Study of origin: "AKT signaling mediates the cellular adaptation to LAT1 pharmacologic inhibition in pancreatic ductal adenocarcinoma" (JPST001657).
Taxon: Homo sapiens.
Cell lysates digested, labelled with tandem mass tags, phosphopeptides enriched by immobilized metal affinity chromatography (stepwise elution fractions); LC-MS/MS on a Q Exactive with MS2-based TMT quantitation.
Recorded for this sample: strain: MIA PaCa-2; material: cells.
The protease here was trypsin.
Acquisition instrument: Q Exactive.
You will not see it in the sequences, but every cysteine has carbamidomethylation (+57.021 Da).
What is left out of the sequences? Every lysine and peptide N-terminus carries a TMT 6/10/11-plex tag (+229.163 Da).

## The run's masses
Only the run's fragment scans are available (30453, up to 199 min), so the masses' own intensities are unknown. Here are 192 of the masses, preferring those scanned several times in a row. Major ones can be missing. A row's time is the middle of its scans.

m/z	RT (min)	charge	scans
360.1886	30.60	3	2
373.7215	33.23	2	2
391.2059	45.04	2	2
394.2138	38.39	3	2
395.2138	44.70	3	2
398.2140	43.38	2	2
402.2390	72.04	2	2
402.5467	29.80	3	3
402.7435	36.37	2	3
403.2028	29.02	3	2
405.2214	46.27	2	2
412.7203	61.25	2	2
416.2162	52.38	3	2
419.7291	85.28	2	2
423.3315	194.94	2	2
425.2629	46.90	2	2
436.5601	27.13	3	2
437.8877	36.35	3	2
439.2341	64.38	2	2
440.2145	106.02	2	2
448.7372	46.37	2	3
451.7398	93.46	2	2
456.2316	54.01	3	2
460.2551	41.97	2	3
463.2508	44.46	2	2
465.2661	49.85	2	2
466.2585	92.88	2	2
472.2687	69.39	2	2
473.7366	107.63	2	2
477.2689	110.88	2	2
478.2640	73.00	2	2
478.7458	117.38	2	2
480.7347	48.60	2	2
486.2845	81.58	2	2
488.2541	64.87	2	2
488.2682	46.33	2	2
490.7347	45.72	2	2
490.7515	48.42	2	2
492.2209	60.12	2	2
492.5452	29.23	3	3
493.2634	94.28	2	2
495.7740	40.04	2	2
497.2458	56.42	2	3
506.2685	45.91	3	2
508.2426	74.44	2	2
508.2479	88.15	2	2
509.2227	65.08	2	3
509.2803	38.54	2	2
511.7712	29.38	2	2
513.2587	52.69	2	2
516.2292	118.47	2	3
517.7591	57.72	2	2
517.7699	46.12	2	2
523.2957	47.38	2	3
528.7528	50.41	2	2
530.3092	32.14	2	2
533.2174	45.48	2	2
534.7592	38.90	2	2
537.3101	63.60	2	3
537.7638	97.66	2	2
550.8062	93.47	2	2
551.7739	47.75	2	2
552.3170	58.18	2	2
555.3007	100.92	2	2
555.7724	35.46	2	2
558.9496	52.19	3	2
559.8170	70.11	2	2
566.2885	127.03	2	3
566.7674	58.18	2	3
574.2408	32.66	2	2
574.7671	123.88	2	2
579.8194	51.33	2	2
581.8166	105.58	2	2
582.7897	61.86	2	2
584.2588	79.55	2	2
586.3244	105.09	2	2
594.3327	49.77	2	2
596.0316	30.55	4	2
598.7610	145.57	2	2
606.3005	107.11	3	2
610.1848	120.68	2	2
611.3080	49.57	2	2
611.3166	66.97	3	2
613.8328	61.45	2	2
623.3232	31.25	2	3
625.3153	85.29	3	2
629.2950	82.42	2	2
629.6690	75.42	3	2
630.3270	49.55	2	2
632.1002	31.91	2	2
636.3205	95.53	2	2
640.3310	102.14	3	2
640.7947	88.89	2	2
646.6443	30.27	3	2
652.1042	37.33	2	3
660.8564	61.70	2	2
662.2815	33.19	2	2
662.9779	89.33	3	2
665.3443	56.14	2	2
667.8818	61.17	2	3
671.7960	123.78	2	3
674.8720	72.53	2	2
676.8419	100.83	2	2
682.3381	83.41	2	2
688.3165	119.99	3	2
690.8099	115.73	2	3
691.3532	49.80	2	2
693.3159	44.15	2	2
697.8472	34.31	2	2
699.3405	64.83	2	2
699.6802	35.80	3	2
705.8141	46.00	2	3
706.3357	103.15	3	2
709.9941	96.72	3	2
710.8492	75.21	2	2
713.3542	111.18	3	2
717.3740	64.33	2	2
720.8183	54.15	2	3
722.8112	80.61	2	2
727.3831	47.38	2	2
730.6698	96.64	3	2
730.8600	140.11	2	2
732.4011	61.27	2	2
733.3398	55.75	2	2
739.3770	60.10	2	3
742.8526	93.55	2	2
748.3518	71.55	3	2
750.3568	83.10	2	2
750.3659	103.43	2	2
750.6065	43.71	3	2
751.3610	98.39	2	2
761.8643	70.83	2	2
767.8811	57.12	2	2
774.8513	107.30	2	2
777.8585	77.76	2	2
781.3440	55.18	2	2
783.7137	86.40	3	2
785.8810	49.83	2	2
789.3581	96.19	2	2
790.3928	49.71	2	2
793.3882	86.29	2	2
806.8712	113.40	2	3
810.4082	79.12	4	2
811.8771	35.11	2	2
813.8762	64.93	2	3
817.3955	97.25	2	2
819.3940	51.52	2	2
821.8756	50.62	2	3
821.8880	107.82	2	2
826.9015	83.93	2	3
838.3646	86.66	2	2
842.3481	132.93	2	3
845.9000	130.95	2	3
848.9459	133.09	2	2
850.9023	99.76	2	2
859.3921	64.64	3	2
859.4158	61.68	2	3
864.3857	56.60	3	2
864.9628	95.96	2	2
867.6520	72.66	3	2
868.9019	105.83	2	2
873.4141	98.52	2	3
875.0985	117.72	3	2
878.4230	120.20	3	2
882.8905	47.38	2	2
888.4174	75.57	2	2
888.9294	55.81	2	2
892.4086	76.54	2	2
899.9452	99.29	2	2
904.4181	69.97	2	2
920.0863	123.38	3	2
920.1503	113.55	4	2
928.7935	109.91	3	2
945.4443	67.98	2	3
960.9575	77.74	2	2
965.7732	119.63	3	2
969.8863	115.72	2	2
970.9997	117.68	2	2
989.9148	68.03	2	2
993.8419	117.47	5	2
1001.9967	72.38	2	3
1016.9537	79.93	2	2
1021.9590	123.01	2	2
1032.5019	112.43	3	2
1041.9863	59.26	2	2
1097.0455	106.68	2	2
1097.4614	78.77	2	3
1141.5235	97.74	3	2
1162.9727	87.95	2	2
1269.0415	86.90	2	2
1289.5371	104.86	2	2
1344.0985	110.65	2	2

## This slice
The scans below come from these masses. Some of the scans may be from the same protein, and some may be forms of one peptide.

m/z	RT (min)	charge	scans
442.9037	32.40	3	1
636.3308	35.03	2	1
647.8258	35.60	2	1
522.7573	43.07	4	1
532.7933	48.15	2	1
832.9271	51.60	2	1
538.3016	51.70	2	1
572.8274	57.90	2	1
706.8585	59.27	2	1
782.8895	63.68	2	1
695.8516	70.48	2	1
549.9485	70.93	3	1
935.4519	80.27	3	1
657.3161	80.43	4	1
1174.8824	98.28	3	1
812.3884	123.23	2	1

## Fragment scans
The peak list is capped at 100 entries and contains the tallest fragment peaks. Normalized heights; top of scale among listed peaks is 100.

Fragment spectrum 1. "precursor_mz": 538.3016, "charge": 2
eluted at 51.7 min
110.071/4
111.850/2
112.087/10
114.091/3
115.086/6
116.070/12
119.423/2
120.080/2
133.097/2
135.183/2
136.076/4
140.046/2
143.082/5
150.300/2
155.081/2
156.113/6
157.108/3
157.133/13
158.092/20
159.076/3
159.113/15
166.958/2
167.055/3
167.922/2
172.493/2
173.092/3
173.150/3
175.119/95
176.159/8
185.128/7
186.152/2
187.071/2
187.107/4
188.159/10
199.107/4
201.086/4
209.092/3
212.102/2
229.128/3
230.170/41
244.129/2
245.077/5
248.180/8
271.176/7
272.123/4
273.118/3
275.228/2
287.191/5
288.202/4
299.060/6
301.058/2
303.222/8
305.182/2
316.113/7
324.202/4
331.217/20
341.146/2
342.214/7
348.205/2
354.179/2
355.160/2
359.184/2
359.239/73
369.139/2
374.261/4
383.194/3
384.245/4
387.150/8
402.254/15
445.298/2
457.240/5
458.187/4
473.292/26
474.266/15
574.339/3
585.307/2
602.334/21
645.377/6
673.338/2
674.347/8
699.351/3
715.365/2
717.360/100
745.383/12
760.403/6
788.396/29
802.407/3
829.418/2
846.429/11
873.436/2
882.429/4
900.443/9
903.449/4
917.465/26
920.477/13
Leading candidate: TAAEDAIR - 99%
Protein: RNA-binding protein 4B (RBM4B, Q9BQ04) (or a close relative)
Annotation: [(112.087, "immonium R-17"), (115.086, "internal-AA-28"), (143.082, "internal-AA"), (157.108, "y1-18"), (157.133, "internal-AI-28"), (158.092, "y1-17"), (159.076, "internal-DA-28"), (173.092, "internal-AE-28"), (175.119, "y1"), (185.128, "internal-AI"), (187.071, "internal-DA"), (201.086, "internal-AE"), (230.170, "whole tag"), (245.077, "internal-ED"), (271.176, "y2-17"), (272.123, "internal-AAE"), (288.202, "y2"), (303.222, "a1"), (316.113, "internal-AED"), (331.217, "b1"), (342.214, "y3-17"), (359.239, "y3"), (374.261, "a2"), (384.245, "b2-18"), (387.150, "internal-AAED"), (402.254, "b2"), (445.298, "a3"), (457.240, "y4-17"), (473.292, "b3"), (474.266, "y4"), (574.339, "a4"), (602.334, "b4"), (674.347, "y6"), (699.351, "b5-18"), (717.360, "b5"), (745.383, "y7"), (760.403, "a6"), (788.396, "b6")]

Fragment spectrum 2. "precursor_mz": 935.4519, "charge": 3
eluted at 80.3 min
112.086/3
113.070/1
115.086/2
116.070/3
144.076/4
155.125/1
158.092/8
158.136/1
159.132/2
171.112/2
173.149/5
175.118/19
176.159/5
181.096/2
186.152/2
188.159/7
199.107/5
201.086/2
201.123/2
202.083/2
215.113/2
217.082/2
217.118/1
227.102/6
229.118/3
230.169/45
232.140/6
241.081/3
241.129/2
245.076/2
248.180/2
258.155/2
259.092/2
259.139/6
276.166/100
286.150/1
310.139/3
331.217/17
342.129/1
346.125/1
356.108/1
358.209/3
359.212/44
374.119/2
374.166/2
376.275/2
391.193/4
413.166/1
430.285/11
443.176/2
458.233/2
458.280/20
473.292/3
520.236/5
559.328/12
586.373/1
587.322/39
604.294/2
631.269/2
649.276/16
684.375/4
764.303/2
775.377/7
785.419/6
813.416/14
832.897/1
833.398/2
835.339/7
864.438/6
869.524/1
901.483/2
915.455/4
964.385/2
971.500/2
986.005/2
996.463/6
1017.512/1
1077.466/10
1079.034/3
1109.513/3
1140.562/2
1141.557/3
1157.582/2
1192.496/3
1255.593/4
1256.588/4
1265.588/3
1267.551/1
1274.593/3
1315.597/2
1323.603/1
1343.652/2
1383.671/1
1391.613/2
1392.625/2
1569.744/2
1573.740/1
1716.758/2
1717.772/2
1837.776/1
Leading candidate: EVEPEPTEDKDLEADEEDTR - 99%
Protein: Eukaryotic translation initiation factor 2 subunit 2 (EIF2S2, P20042)
Annotation: [(112.086, "immonium R-17"), (158.092, "y1-17"), (171.112, "internal-PT-28"), (175.118, "y1"), (181.096, "internal-PT-18"), (199.107, "internal-PT"), (201.086, "internal-EA"), (201.123, "internal-VE-28"), (217.082, "internal-DT"), (227.102, "internal-EP"), (229.118, "internal-VE"), (230.169, "whole tag"), (241.081, "internal-EE-18"), (245.076, "internal-ED"), (258.155, "y2-18"), (259.092, "internal-EE"), (259.139, "y2-17"), (276.166, "y2"), (331.217, "a1"), (346.125, "internal-TED"), (356.108, "internal-DEE-18"), (359.212, "b1"), (374.119, "internal-DEE"), (374.166, "y3-17"), (391.193, "y3"), (430.285, "a2"), (443.176, "internal-PTED"), (458.280, "b2"), (473.292, "internal-DK"), (520.236, "y4"), (559.328, "a3"), (586.373, "internal-KDL"), (587.322, "b3"), (631.269, "y5-18"), (649.276, "y5"), (684.375, "b4"), (764.303, "y6"), (775.377, "y11^2"), (785.419, "a5"), (813.416, "b5"), (832.897, "y12^2"), (833.398, "y12^2 isotope"), (835.339, "y7"), (864.438, "b11^2"), (915.455, "internal-PTEDKD"), (964.385, "y8"), (996.463, "y15^2"), (1077.466, "y9"), (1109.513, "y17^2"), (1140.562, "b8"), (1192.496, "y10"), (1255.593, "b9"), (1256.588, "b9 isotope")]

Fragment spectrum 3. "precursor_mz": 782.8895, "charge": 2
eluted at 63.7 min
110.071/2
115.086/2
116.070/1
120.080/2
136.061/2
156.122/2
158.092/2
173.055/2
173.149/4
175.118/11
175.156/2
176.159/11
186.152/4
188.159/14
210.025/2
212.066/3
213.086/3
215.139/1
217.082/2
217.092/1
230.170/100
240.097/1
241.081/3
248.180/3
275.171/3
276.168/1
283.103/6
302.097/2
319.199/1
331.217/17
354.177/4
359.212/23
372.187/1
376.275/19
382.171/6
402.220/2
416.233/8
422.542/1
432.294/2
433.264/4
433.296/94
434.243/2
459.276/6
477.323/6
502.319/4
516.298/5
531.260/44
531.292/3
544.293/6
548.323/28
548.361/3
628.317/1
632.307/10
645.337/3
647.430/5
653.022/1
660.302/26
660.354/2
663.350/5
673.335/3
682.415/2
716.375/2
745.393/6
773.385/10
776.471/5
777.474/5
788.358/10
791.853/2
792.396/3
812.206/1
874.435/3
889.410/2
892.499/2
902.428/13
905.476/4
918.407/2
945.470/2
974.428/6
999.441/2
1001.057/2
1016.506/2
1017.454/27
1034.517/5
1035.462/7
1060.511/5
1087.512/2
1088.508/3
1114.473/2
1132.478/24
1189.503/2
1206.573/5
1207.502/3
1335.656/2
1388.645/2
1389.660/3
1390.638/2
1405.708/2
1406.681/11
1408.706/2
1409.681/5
Leading candidate: EGDELEDN(deam)GK - 99%
Protein: AP-3 complex subunit beta-1 (AP3B1, O00203)
Annotation: [(173.055, "internal-GD"), (230.170, "whole tag"), (302.097, "internal-GDE"), (331.217, "a1"), (359.212, "b1"), (376.275, "y1"), (416.233, "b2"), (433.296, "y2"), (531.260, "b3"), (531.292, "y3-17"), (548.323, "y3"), (632.307, "a4"), (645.337, "y4-18"), (660.302, "b4"), (663.350, "y4"), (745.393, "a5"), (773.385, "b5"), (792.396, "y5"), (874.435, "a6"), (902.428, "b6"), (905.476, "y6"), (999.441, "b7-18"), (1016.506, "y7-18"), (1017.454, "b7"), (1034.517, "y7"), (1114.473, "b8-18"), (1132.478, "b8"), (1189.503, "b9"), (1206.573, "y9")]

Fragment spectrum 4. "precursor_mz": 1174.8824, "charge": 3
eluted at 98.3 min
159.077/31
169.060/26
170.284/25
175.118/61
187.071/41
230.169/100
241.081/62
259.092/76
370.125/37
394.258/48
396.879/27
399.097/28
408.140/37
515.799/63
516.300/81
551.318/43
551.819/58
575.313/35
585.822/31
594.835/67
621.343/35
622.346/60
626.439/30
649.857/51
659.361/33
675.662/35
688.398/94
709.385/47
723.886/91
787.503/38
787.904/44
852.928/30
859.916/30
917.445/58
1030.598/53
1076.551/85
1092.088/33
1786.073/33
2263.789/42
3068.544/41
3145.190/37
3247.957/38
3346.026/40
Leading candidate: KAEENASQEEEEAAEDEGGEEDLASELR - 90%
Protein: Zinc fingers and homeoboxes protein 3 (ZHX3, Q9H4I2)
Annotation: [(175.118, "y1"), (230.169, "whole tag"), (394.258, "b3^2"), (515.799, "b5^2"), (516.300, "b5^2 isotope"), (551.318, "b6^2"), (551.819, "b6^2 isotope"), (575.313, "y5"), (585.822, "b7-18^2"), (594.835, "b7^2"), (649.857, "b8-18^2"), (688.398, "y6"), (787.503, "b3"), (787.904, "b10^2"), (1030.598, "b5")]

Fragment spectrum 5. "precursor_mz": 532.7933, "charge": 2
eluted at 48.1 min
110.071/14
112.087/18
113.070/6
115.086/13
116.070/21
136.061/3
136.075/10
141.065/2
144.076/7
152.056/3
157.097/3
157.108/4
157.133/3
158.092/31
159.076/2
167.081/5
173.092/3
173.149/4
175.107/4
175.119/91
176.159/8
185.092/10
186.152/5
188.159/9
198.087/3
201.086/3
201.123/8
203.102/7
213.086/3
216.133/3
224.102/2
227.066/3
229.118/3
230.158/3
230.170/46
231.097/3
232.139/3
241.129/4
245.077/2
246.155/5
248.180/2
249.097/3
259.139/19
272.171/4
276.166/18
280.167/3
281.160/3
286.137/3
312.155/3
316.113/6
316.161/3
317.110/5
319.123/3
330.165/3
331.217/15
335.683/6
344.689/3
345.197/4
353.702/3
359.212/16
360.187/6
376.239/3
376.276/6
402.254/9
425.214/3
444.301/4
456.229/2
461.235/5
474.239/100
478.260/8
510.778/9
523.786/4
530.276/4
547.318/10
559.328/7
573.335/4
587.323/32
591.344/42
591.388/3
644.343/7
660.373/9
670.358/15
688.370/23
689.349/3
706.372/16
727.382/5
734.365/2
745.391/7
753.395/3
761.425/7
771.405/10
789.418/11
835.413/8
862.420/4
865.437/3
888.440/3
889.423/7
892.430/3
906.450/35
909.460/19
Leading candidate: EDITTTR - 99%
Protein: Receptor-type tyrosine-protein phosphatase S (PTPRS, Q13332)
Annotation: [(112.087, "immonium R-17"), (157.108, "y1-18"), (158.092, "y1-17"), (175.107, "internal-TT-28"), (175.119, "y1"), (185.092, "internal-TT-18"), (201.123, "internal-DI-28"), (203.102, "internal-TT"), (229.118, "internal-DI"), (230.170, "whole tag"), (259.139, "y2-17"), (276.166, "y2"), (312.155, "internal-DIT-18"), (330.165, "internal-DIT"), (331.217, "a1"), (359.212, "b1"), (360.187, "y3-17"), (456.229, "b2-18"), (461.235, "y4-17"), (474.239, "b2"), (478.260, "y4"), (523.786, "p-18^2"), (559.328, "a3"), (573.335, "y5-18"), (587.323, "b3"), (591.344, "y5"), (660.373, "a4"), (670.358, "b4-18"), (688.370, "b4"), (689.349, "y6-17"), (706.372, "y6"), (761.425, "a5"), (771.405, "b5-18"), (789.418, "b5")]

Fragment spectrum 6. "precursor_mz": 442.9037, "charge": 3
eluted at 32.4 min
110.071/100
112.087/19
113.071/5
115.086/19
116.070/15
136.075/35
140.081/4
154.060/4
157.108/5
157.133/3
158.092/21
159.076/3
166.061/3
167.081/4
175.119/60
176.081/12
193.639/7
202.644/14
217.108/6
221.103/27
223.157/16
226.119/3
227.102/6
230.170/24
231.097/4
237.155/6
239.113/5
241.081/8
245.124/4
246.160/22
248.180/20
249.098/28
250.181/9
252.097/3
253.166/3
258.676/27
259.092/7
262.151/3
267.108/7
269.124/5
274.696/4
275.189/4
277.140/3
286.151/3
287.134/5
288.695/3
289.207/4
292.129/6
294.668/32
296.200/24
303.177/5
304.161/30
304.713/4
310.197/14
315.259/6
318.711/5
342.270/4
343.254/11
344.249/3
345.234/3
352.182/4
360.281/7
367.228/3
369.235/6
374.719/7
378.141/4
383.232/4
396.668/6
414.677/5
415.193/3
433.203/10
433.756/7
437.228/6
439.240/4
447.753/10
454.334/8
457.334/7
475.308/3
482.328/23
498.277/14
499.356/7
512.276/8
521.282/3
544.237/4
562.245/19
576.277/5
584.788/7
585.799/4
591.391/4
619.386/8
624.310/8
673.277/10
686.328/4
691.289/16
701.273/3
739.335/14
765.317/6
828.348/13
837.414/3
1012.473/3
Leading candidate: LRHEEEER - 99%
Protein: GRB10-interacting GYF protein 2 (GIGYF2, Q6Y7W6)
Annotation: [(110.071, "immonium H"), (112.087, "immonium R-17"), (157.108, "y1-18"), (158.092, "y1-17"), (175.119, "y1"), (217.108, "y3^2"), (230.170, "whole tag"), (231.097, "internal-EE-28"), (239.113, "internal-HE-28"), (241.081, "internal-EE-18"), (249.098, "internal-HE-18"), (250.181, "b2^2"), (259.092, "internal-EE"), (267.108, "internal-HE"), (286.151, "y2-18"), (287.134, "y2-17"), (304.161, "y2"), (310.197, "b3-17^2"), (315.259, "a1"), (318.711, "b3^2"), (343.254, "b1"), (374.719, "b4-17^2"), (383.232, "b4^2"), (414.677, "y6^2"), (415.193, "y3-18"), (433.203, "y3"), (437.228, "p-17^3"), (439.240, "b5-17^2"), (447.753, "b5^2"), (482.328, "b2-17"), (499.356, "b2"), (512.276, "b6^2"), (544.237, "y4-18"), (562.245, "y4"), (619.386, "b3-17"), (673.277, "y5-18"), (691.289, "y5"), (828.348, "y6")]

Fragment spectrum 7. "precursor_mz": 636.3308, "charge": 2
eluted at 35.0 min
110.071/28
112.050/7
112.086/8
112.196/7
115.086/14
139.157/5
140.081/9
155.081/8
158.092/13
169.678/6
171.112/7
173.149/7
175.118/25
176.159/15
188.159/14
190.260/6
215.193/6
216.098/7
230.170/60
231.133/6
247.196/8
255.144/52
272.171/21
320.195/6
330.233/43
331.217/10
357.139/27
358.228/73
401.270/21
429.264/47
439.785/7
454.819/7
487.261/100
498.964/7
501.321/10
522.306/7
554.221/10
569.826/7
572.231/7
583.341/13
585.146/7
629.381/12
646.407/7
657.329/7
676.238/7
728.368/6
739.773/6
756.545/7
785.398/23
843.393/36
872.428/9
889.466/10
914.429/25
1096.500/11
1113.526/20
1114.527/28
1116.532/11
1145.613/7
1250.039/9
Leading candidate: QAPGSDSQPR - 99%
Protein: Sphingomyelin phosphodiesterase 4 (SMPD4, Q9NXE4)
Annotation: [(112.086, "immonium R-17"), (155.081, "internal-PG"), (158.092, "y1-17"), (175.118, "y1"), (216.098, "internal-SQ"), (230.170, "whole tag"), (255.144, "y2-17"), (272.171, "y2"), (330.233, "a1"), (357.139, "internal-PGSD"), (358.228, "b1"), (401.270, "a2"), (429.264, "b2"), (487.261, "y4"), (572.231, "internal-PGSDSQ"), (583.341, "b4"), (785.398, "b6"), (843.393, "y8"), (872.428, "b7"), (914.429, "y9")]

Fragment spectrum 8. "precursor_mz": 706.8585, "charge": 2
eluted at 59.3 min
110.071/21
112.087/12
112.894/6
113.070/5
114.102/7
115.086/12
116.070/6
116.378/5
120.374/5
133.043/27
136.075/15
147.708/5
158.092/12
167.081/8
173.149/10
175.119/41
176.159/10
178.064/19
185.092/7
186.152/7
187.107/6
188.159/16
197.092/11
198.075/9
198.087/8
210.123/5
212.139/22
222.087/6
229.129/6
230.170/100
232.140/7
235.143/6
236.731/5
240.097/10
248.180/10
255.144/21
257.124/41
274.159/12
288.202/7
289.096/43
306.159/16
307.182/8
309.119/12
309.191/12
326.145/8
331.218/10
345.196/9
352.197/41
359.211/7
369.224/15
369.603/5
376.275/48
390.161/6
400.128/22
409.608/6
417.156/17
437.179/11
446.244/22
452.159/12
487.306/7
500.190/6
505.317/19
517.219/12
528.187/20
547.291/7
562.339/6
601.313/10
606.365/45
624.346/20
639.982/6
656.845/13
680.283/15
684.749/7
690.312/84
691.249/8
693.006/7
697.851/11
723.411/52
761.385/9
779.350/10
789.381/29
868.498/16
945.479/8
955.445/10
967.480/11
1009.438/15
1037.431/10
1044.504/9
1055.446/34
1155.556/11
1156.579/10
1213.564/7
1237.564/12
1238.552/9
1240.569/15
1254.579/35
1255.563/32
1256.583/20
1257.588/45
Leading candidate: TDEDVPSAPPR - 90%
Protein: Receptor-type tyrosine-protein phosphatase S (PTPRS, Q13332)
Annotation: [(112.087, "immonium R-17"), (158.092, "y1-17"), (175.119, "y1"), (230.170, "whole tag"), (255.144, "y2-17"), (331.218, "b1"), (352.197, "y3-17"), (369.224, "y3"), (446.244, "b2"), (547.291, "a3"), (624.346, "y6"), (690.312, "b4"), (697.851, "p-18^2"), (723.411, "y7"), (761.385, "a5"), (789.381, "b5"), (967.480, "y9"), (1044.504, "b8")]

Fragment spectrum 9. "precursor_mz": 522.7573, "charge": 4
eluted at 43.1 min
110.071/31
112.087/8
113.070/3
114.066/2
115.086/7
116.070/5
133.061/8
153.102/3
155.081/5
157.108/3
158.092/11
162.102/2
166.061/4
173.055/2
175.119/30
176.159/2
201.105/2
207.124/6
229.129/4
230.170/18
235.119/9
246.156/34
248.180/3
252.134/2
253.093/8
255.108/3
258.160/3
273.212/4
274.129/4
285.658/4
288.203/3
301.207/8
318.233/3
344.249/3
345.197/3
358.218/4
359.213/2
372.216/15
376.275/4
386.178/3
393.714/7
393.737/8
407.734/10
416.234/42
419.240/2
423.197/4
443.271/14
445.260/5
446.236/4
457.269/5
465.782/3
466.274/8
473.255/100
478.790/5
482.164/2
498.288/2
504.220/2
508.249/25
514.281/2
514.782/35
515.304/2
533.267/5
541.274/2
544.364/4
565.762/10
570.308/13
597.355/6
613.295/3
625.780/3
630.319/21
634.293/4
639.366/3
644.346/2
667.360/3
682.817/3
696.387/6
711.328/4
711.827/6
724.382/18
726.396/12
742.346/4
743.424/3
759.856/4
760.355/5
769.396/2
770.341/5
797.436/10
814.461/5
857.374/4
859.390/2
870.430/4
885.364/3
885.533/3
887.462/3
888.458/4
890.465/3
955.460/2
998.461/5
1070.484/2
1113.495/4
Leading candidate: ADGPPGPHDGGDRPSAEAR - 99%
Protein: TBC1 domain family member 10B (TBC1D10B, Q4KMP7)
Annotation: [(110.071, "immonium H"), (112.087, "immonium R-17"), (155.081, "internal-GP"), (157.108, "y1-18"), (158.092, "y1-17"), (173.055, "internal-DG"), (175.119, "y1"), (207.124, "internal-PH-28"), (229.129, "y2-17"), (230.170, "whole tag"), (235.119, "internal-PH"), (246.156, "y2"), (252.134, "internal-GPP"), (253.093, "internal-HD"), (273.212, "a1"), (301.207, "b1"), (386.178, "internal-GGDR"), (393.714, "y7^2"), (416.234, "b2"), (423.197, "y12^3"), (445.260, "a3"), (446.236, "y4"), (473.255, "b3"), (504.220, "internal-PGPHD"), (508.249, "y10^2"), (533.267, "y5"), (565.762, "y11^2"), (570.308, "b4"), (613.295, "y6-17"), (625.780, "y12-17^2"), (630.319, "y6"), (634.293, "y12^2"), (639.366, "a5"), (667.360, "b5"), (682.817, "y13^2"), (696.387, "a6"), (711.328, "y14^2"), (711.827, "y14^2 isotope"), (724.382, "b6"), (759.856, "y15^2"), (760.355, "y15^2 isotope"), (769.396, "y7-17"), (998.461, "y10-17"), (1113.495, "y11-17")]

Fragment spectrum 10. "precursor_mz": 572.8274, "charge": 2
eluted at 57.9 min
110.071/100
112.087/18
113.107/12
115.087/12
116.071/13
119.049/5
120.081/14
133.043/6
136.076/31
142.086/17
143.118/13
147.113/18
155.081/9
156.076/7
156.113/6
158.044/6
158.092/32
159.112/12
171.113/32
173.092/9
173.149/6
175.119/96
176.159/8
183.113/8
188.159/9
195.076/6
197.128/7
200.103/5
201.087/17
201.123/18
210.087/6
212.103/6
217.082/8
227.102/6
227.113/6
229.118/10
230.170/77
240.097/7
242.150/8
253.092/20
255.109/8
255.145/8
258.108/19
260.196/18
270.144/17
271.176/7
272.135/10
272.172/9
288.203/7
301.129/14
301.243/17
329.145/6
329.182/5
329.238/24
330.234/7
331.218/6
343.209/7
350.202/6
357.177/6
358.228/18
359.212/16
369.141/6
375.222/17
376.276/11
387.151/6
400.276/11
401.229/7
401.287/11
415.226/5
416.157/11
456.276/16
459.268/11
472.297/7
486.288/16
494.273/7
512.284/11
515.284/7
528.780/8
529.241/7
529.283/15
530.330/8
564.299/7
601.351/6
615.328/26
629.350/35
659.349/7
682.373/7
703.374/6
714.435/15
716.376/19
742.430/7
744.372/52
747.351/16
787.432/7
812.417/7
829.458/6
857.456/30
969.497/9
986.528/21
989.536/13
Leading candidate: QQEEILR - 85% or another sequence or form - 15%
Protein: GRB10-interacting GYF protein 2 (GIGYF2, Q6Y7W6) (or a close relative)
Annotation: [(112.087, "immonium R-17"), (158.092, "y1-17"), (175.119, "y1"), (230.170, "whole tag"), (271.176, "y2-17"), (288.203, "y2"), (330.234, "a1"), (358.228, "b1"), (369.141, "internal-QEE-18"), (387.151, "internal-QEE"), (401.287, "y3"), (486.288, "b2"), (530.330, "y4"), (615.328, "b3"), (716.376, "a4"), (744.372, "b4"), (787.432, "y6"), (829.458, "a5"), (857.456, "b5")]

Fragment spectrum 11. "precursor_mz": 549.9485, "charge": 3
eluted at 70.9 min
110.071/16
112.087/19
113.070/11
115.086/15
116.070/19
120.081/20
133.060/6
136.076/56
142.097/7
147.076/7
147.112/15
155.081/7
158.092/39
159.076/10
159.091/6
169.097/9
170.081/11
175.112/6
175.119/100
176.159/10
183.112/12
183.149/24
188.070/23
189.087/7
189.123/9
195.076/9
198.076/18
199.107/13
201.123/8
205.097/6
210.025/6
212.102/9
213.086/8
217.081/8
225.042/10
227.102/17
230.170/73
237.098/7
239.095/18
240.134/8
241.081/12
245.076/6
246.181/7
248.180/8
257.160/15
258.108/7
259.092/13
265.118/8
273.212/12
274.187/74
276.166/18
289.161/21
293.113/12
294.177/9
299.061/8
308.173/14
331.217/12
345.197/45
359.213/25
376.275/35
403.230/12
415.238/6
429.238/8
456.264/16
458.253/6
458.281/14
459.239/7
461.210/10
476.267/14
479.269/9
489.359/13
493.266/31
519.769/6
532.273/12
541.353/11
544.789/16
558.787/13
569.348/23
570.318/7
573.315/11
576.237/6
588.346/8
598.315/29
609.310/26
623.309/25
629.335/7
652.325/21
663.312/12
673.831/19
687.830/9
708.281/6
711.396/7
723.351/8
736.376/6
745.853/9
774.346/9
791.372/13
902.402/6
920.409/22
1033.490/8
Leading candidate: DNRIEQMEEVR - 99%
Protein: Nischarin (NISCH, Q9Y2I1)
Annotation: [(112.087, "immonium R-17"), (158.092, "y1-17"), (175.119, "y1"), (230.170, "whole tag"), (257.160, "y2-17"), (274.187, "y2"), (308.173, "b3^2"), (345.197, "b1"), (403.230, "y3"), (429.238, "b5^2"), (459.239, "b2"), (493.266, "b6^2"), (532.273, "y4"), (558.787, "b7^2"), (598.315, "b3-17"), (623.309, "b8^2"), (652.325, "y10^2"), (663.312, "y5"), (687.830, "b9^2"), (711.396, "b4-17"), (774.346, "y6-17"), (791.372, "y6"), (902.402, "y7-18"), (920.409, "y7"), (1033.490, "y8")]

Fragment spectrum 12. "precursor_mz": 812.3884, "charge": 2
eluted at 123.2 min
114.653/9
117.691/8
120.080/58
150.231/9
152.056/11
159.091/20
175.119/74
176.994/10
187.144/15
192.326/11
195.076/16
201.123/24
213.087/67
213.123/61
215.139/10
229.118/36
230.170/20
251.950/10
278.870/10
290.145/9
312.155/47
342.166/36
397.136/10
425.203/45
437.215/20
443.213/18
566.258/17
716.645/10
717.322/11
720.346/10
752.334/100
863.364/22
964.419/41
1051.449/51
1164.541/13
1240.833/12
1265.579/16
Leading candidate: ETLSPDWEFDR - 90%
Protein: WASH complex subunit 4 (WASHC4, Q2M389)
Annotation: [(120.080, "immonium F"), (159.091, "immonium W"), (175.119, "y1"), (187.144, "internal-TL-28"), (201.123, "internal-LS"), (213.087, "internal-PD"), (215.139, "internal-TL"), (230.170, "whole tag"), (290.145, "y2"), (437.215, "y3"), (566.258, "y4"), (752.334, "y5"), (964.419, "y7"), (1051.449, "y8"), (1164.541, "y9"), (1265.579, "y10")]

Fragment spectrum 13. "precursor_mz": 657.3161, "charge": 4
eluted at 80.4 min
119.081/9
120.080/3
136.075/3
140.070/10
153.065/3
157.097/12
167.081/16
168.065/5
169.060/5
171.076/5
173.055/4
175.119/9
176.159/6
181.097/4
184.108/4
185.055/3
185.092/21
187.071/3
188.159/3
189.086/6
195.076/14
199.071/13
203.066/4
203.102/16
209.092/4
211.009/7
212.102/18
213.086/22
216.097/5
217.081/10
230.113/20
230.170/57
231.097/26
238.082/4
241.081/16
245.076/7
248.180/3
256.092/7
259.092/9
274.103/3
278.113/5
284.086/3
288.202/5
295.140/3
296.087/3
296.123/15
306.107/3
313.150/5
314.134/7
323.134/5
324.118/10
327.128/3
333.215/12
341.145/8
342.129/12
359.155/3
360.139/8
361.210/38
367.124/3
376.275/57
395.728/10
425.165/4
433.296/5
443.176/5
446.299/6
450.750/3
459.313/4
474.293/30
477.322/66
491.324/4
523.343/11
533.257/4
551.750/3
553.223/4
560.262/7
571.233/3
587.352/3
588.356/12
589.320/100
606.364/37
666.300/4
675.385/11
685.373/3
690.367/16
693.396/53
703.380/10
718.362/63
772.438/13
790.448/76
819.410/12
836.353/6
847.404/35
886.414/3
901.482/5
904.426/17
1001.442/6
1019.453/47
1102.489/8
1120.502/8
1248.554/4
Leading candidate: MLDEEGDTQTEETQPSETK - 99%
Protein: Eukaryotic translation initiation factor 2 subunit 2 (EIF2S2, P20042)
Annotation: [(157.097, "internal-PS-28"), (167.081, "internal-PS-18"), (169.060, "internal-EG-18"), (173.055, "internal-GD"), (185.092, "internal-PS"), (187.071, "internal-EG"), (189.086, "internal-DT-28"), (199.071, "internal-DT-18"), (203.102, "internal-TE-28"), (212.102, "internal-TQ-18"), (213.086, "internal-TE-18"), (217.081, "internal-DT"), (230.113, "internal-TQ"), (230.170, "whole tag"), (231.097, "internal-TE"), (241.081, "internal-EE-18"), (245.076, "internal-DE"), (256.092, "internal-GDT-18"), (259.092, "internal-EE"), (274.103, "internal-GDT"), (295.140, "internal-QPS-18"), (296.123, "internal-PSE-18"), (313.150, "internal-QPS"), (314.134, "internal-PSE"), (333.215, "a1"), (341.145, "internal-QTE-18"), (342.129, "internal-TEE-18"), (359.155, "internal-QTE"), (360.139, "internal-TEE"), (361.210, "b1"), (376.275, "y1"), (395.728, "y5^2"), (446.299, "a2"), (450.750, "y6-18^2"), (459.313, "y2-18"), (474.293, "b2"), (477.322, "y2"), (588.356, "y3-18"), (589.320, "b3"), (606.364, "y3"), (675.385, "y4-18"), (690.367, "a4"), (693.396, "y4"), (718.362, "b4"), (772.438, "y5-18"), (790.448, "y5"), (819.410, "a5"), (847.404, "b5"), (886.414, "b6-18"), (901.482, "y6-17"), (904.426, "b6"), (1001.442, "b7-18"), (1019.453, "b7"), (1102.489, "b8-18"), (1120.502, "b8"), (1248.554, "b9")]

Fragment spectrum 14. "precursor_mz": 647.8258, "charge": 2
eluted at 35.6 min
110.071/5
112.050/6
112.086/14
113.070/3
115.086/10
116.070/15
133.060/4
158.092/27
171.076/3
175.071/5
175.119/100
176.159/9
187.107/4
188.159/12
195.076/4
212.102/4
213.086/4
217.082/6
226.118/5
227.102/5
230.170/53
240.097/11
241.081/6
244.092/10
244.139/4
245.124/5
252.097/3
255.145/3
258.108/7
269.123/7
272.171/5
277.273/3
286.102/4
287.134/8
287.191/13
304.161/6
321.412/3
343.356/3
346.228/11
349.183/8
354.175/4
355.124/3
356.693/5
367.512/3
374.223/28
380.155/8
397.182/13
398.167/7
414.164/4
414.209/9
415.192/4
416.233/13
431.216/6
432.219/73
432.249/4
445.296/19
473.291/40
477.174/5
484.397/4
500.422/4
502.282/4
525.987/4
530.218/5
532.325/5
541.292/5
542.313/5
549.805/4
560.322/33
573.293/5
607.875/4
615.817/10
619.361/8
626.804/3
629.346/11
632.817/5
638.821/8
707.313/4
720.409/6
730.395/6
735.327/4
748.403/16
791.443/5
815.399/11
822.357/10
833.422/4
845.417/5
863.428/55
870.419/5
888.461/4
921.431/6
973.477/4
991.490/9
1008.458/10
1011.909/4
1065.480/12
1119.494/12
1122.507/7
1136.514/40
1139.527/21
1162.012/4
Leading candidate: GSVSSTDQER - 99%
Protein: Probable E3 ubiquitin-protein ligase IRF2BPL (IRF2BPL, Q9H1B7)
Annotation: [(112.086, "immonium R-17"), (158.092, "y1-17"), (175.071, "internal-SS"), (175.119, "y1"), (187.107, "internal-SV"), (217.082, "internal-TD"), (230.170, "whole tag"), (240.097, "internal-QE-18"), (244.092, "internal-DQ"), (258.108, "internal-QE"), (287.134, "y2-17"), (287.191, "b1"), (304.161, "y2"), (346.228, "a2"), (374.223, "b2"), (414.209, "y3-18"), (415.192, "y3-17"), (432.219, "y3"), (445.296, "a3"), (473.291, "b3"), (530.218, "y4-17"), (532.325, "a4"), (542.313, "b4-18"), (560.322, "b4"), (629.346, "b5-18"), (638.821, "p-18^2"), (720.409, "a6"), (730.395, "b6-18"), (735.327, "y6"), (748.403, "b6"), (822.357, "y7"), (845.417, "b7-18"), (863.428, "b7"), (921.431, "y8"), (973.477, "b8-18"), (991.490, "b8"), (1008.458, "y9")]

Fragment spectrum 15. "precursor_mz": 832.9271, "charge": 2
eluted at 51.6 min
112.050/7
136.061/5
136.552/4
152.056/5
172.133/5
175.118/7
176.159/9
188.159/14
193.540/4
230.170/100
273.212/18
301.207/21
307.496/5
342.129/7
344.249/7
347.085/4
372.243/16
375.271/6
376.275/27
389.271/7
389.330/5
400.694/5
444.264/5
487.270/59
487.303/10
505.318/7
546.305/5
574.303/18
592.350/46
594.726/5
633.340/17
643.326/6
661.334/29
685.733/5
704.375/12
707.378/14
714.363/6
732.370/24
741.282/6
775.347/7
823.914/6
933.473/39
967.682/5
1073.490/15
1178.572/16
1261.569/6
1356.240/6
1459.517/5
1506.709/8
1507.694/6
Leading candidate: AADSSAPEDSEK - 90%
Protein: Sodium-dependent phosphate transporter 2 (SLC20A2, Q08357)
Annotation: [(230.170, "whole tag"), (273.212, "a1"), (301.207, "b1"), (342.129, "internal-PED"), (344.249, "a2"), (372.243, "b2"), (376.275, "y1"), (487.270, "b3"), (487.303, "y2-18"), (505.318, "y2"), (546.305, "a4"), (574.303, "b4"), (592.350, "y3"), (633.340, "a5"), (643.326, "b5-18"), (661.334, "b5"), (704.375, "a6"), (707.378, "y4"), (714.363, "b6-18"), (732.370, "b6"), (823.914, "p-18^2"), (933.473, "y6"), (1073.490, "b9"), (1178.572, "y9")]

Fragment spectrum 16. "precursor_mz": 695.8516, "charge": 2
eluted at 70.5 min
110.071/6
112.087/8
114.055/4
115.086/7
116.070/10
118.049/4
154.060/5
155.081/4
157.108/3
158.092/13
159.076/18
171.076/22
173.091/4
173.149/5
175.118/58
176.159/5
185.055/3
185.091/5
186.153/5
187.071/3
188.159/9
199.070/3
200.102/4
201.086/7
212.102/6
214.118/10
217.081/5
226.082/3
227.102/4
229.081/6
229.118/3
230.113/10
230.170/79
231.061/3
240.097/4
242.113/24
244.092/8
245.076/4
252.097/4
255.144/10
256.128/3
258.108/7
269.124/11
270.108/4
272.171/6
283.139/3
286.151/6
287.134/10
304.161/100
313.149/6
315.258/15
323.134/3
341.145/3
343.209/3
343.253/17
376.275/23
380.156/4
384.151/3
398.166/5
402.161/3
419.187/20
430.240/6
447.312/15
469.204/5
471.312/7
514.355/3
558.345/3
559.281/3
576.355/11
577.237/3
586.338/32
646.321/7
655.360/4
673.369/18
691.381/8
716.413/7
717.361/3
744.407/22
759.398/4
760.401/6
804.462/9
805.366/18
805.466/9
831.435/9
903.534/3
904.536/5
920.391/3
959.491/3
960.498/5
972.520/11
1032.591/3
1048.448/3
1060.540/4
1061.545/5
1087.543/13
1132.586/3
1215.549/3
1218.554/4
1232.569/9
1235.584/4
Leading candidate: LQDSALDDER - 99%
Protein: GRB10-interacting GYF protein 2 (GIGYF2, Q6Y7W6)
Annotation: [(112.087, "immonium R-17"), (157.108, "y1-18"), (158.092, "y1-17"), (175.118, "y1"), (230.170, "whole tag"), (286.151, "y2-18"), (287.134, "y2-17"), (304.161, "y2"), (315.258, "a1"), (343.253, "b1"), (402.161, "y3-17"), (419.187, "y3"), (471.312, "b2"), (558.345, "a3"), (586.338, "b3"), (655.360, "b4-18"), (673.369, "b4"), (716.413, "a5"), (744.407, "b5"), (805.366, "y7"), (920.391, "y8"), (972.520, "b7"), (1048.448, "y9"), (1087.543, "b8")]

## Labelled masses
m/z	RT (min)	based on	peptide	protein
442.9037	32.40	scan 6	LRHEEEER	GIGYF2
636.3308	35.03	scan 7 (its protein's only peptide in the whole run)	QAPGSDSQPR	SMPD4 (rests on one peptide)
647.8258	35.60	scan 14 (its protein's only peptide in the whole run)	GSVSSTDQER	IRF2BPL (rests on one peptide)
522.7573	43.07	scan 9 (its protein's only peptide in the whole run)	ADGPPGPHDGGDRPSAEAR	TBC1D10B (rests on one peptide)
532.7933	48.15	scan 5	EDITTTR	PTPRS
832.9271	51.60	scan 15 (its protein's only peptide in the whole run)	AADSSAPEDSEK	SLC20A2 (rests on one peptide)
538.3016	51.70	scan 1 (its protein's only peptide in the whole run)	TAAEDAIR	RBM4B (or a close relative) (rests on one peptide)
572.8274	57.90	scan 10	QQEEILR	GIGYF2 (or a close relative)
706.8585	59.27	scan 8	TDEDVPSAPPR	PTPRS
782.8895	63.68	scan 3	EGDELEDN(deam)GK	AP3B1
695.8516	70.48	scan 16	LQDSALDDER	GIGYF2
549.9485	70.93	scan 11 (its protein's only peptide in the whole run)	DNRIEQMEEVR	NISCH (rests on one peptide)
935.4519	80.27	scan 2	EVEPEPTEDKDLEADEEDTR	EIF2S2
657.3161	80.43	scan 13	MLDEEGDTQTEETQPSETK	EIF2S2
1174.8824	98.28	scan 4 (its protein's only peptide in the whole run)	KAEENASQEEEEAAEDEGGEEDLASELR	ZHX3 (rests on one peptide)
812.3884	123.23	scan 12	ETLSPDWEFDR	WASHC4

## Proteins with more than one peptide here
- Scans 2 and 13: 2 peptides of Eukaryotic translation initiation factor 2 subunit 2 (EIF2S2, P20042). These scans cover residues 24-62 of its 333 residues.
- Scans 5 and 8: 2 peptides of Receptor-type tyrosine-protein phosphatase S (PTPRS, Q13332). These scans cover residues 380-386 and 715-725 of its 1948 residues.
- Scans 6, 10 and 16: 3 peptides of GRB10-interacting GYF protein 2 (GIGYF2, Q6Y7W6). These scans cover residues 502-511, 764-770 and 875-882 of its 1299 residues. 1 of the peptides could also come from a close relative.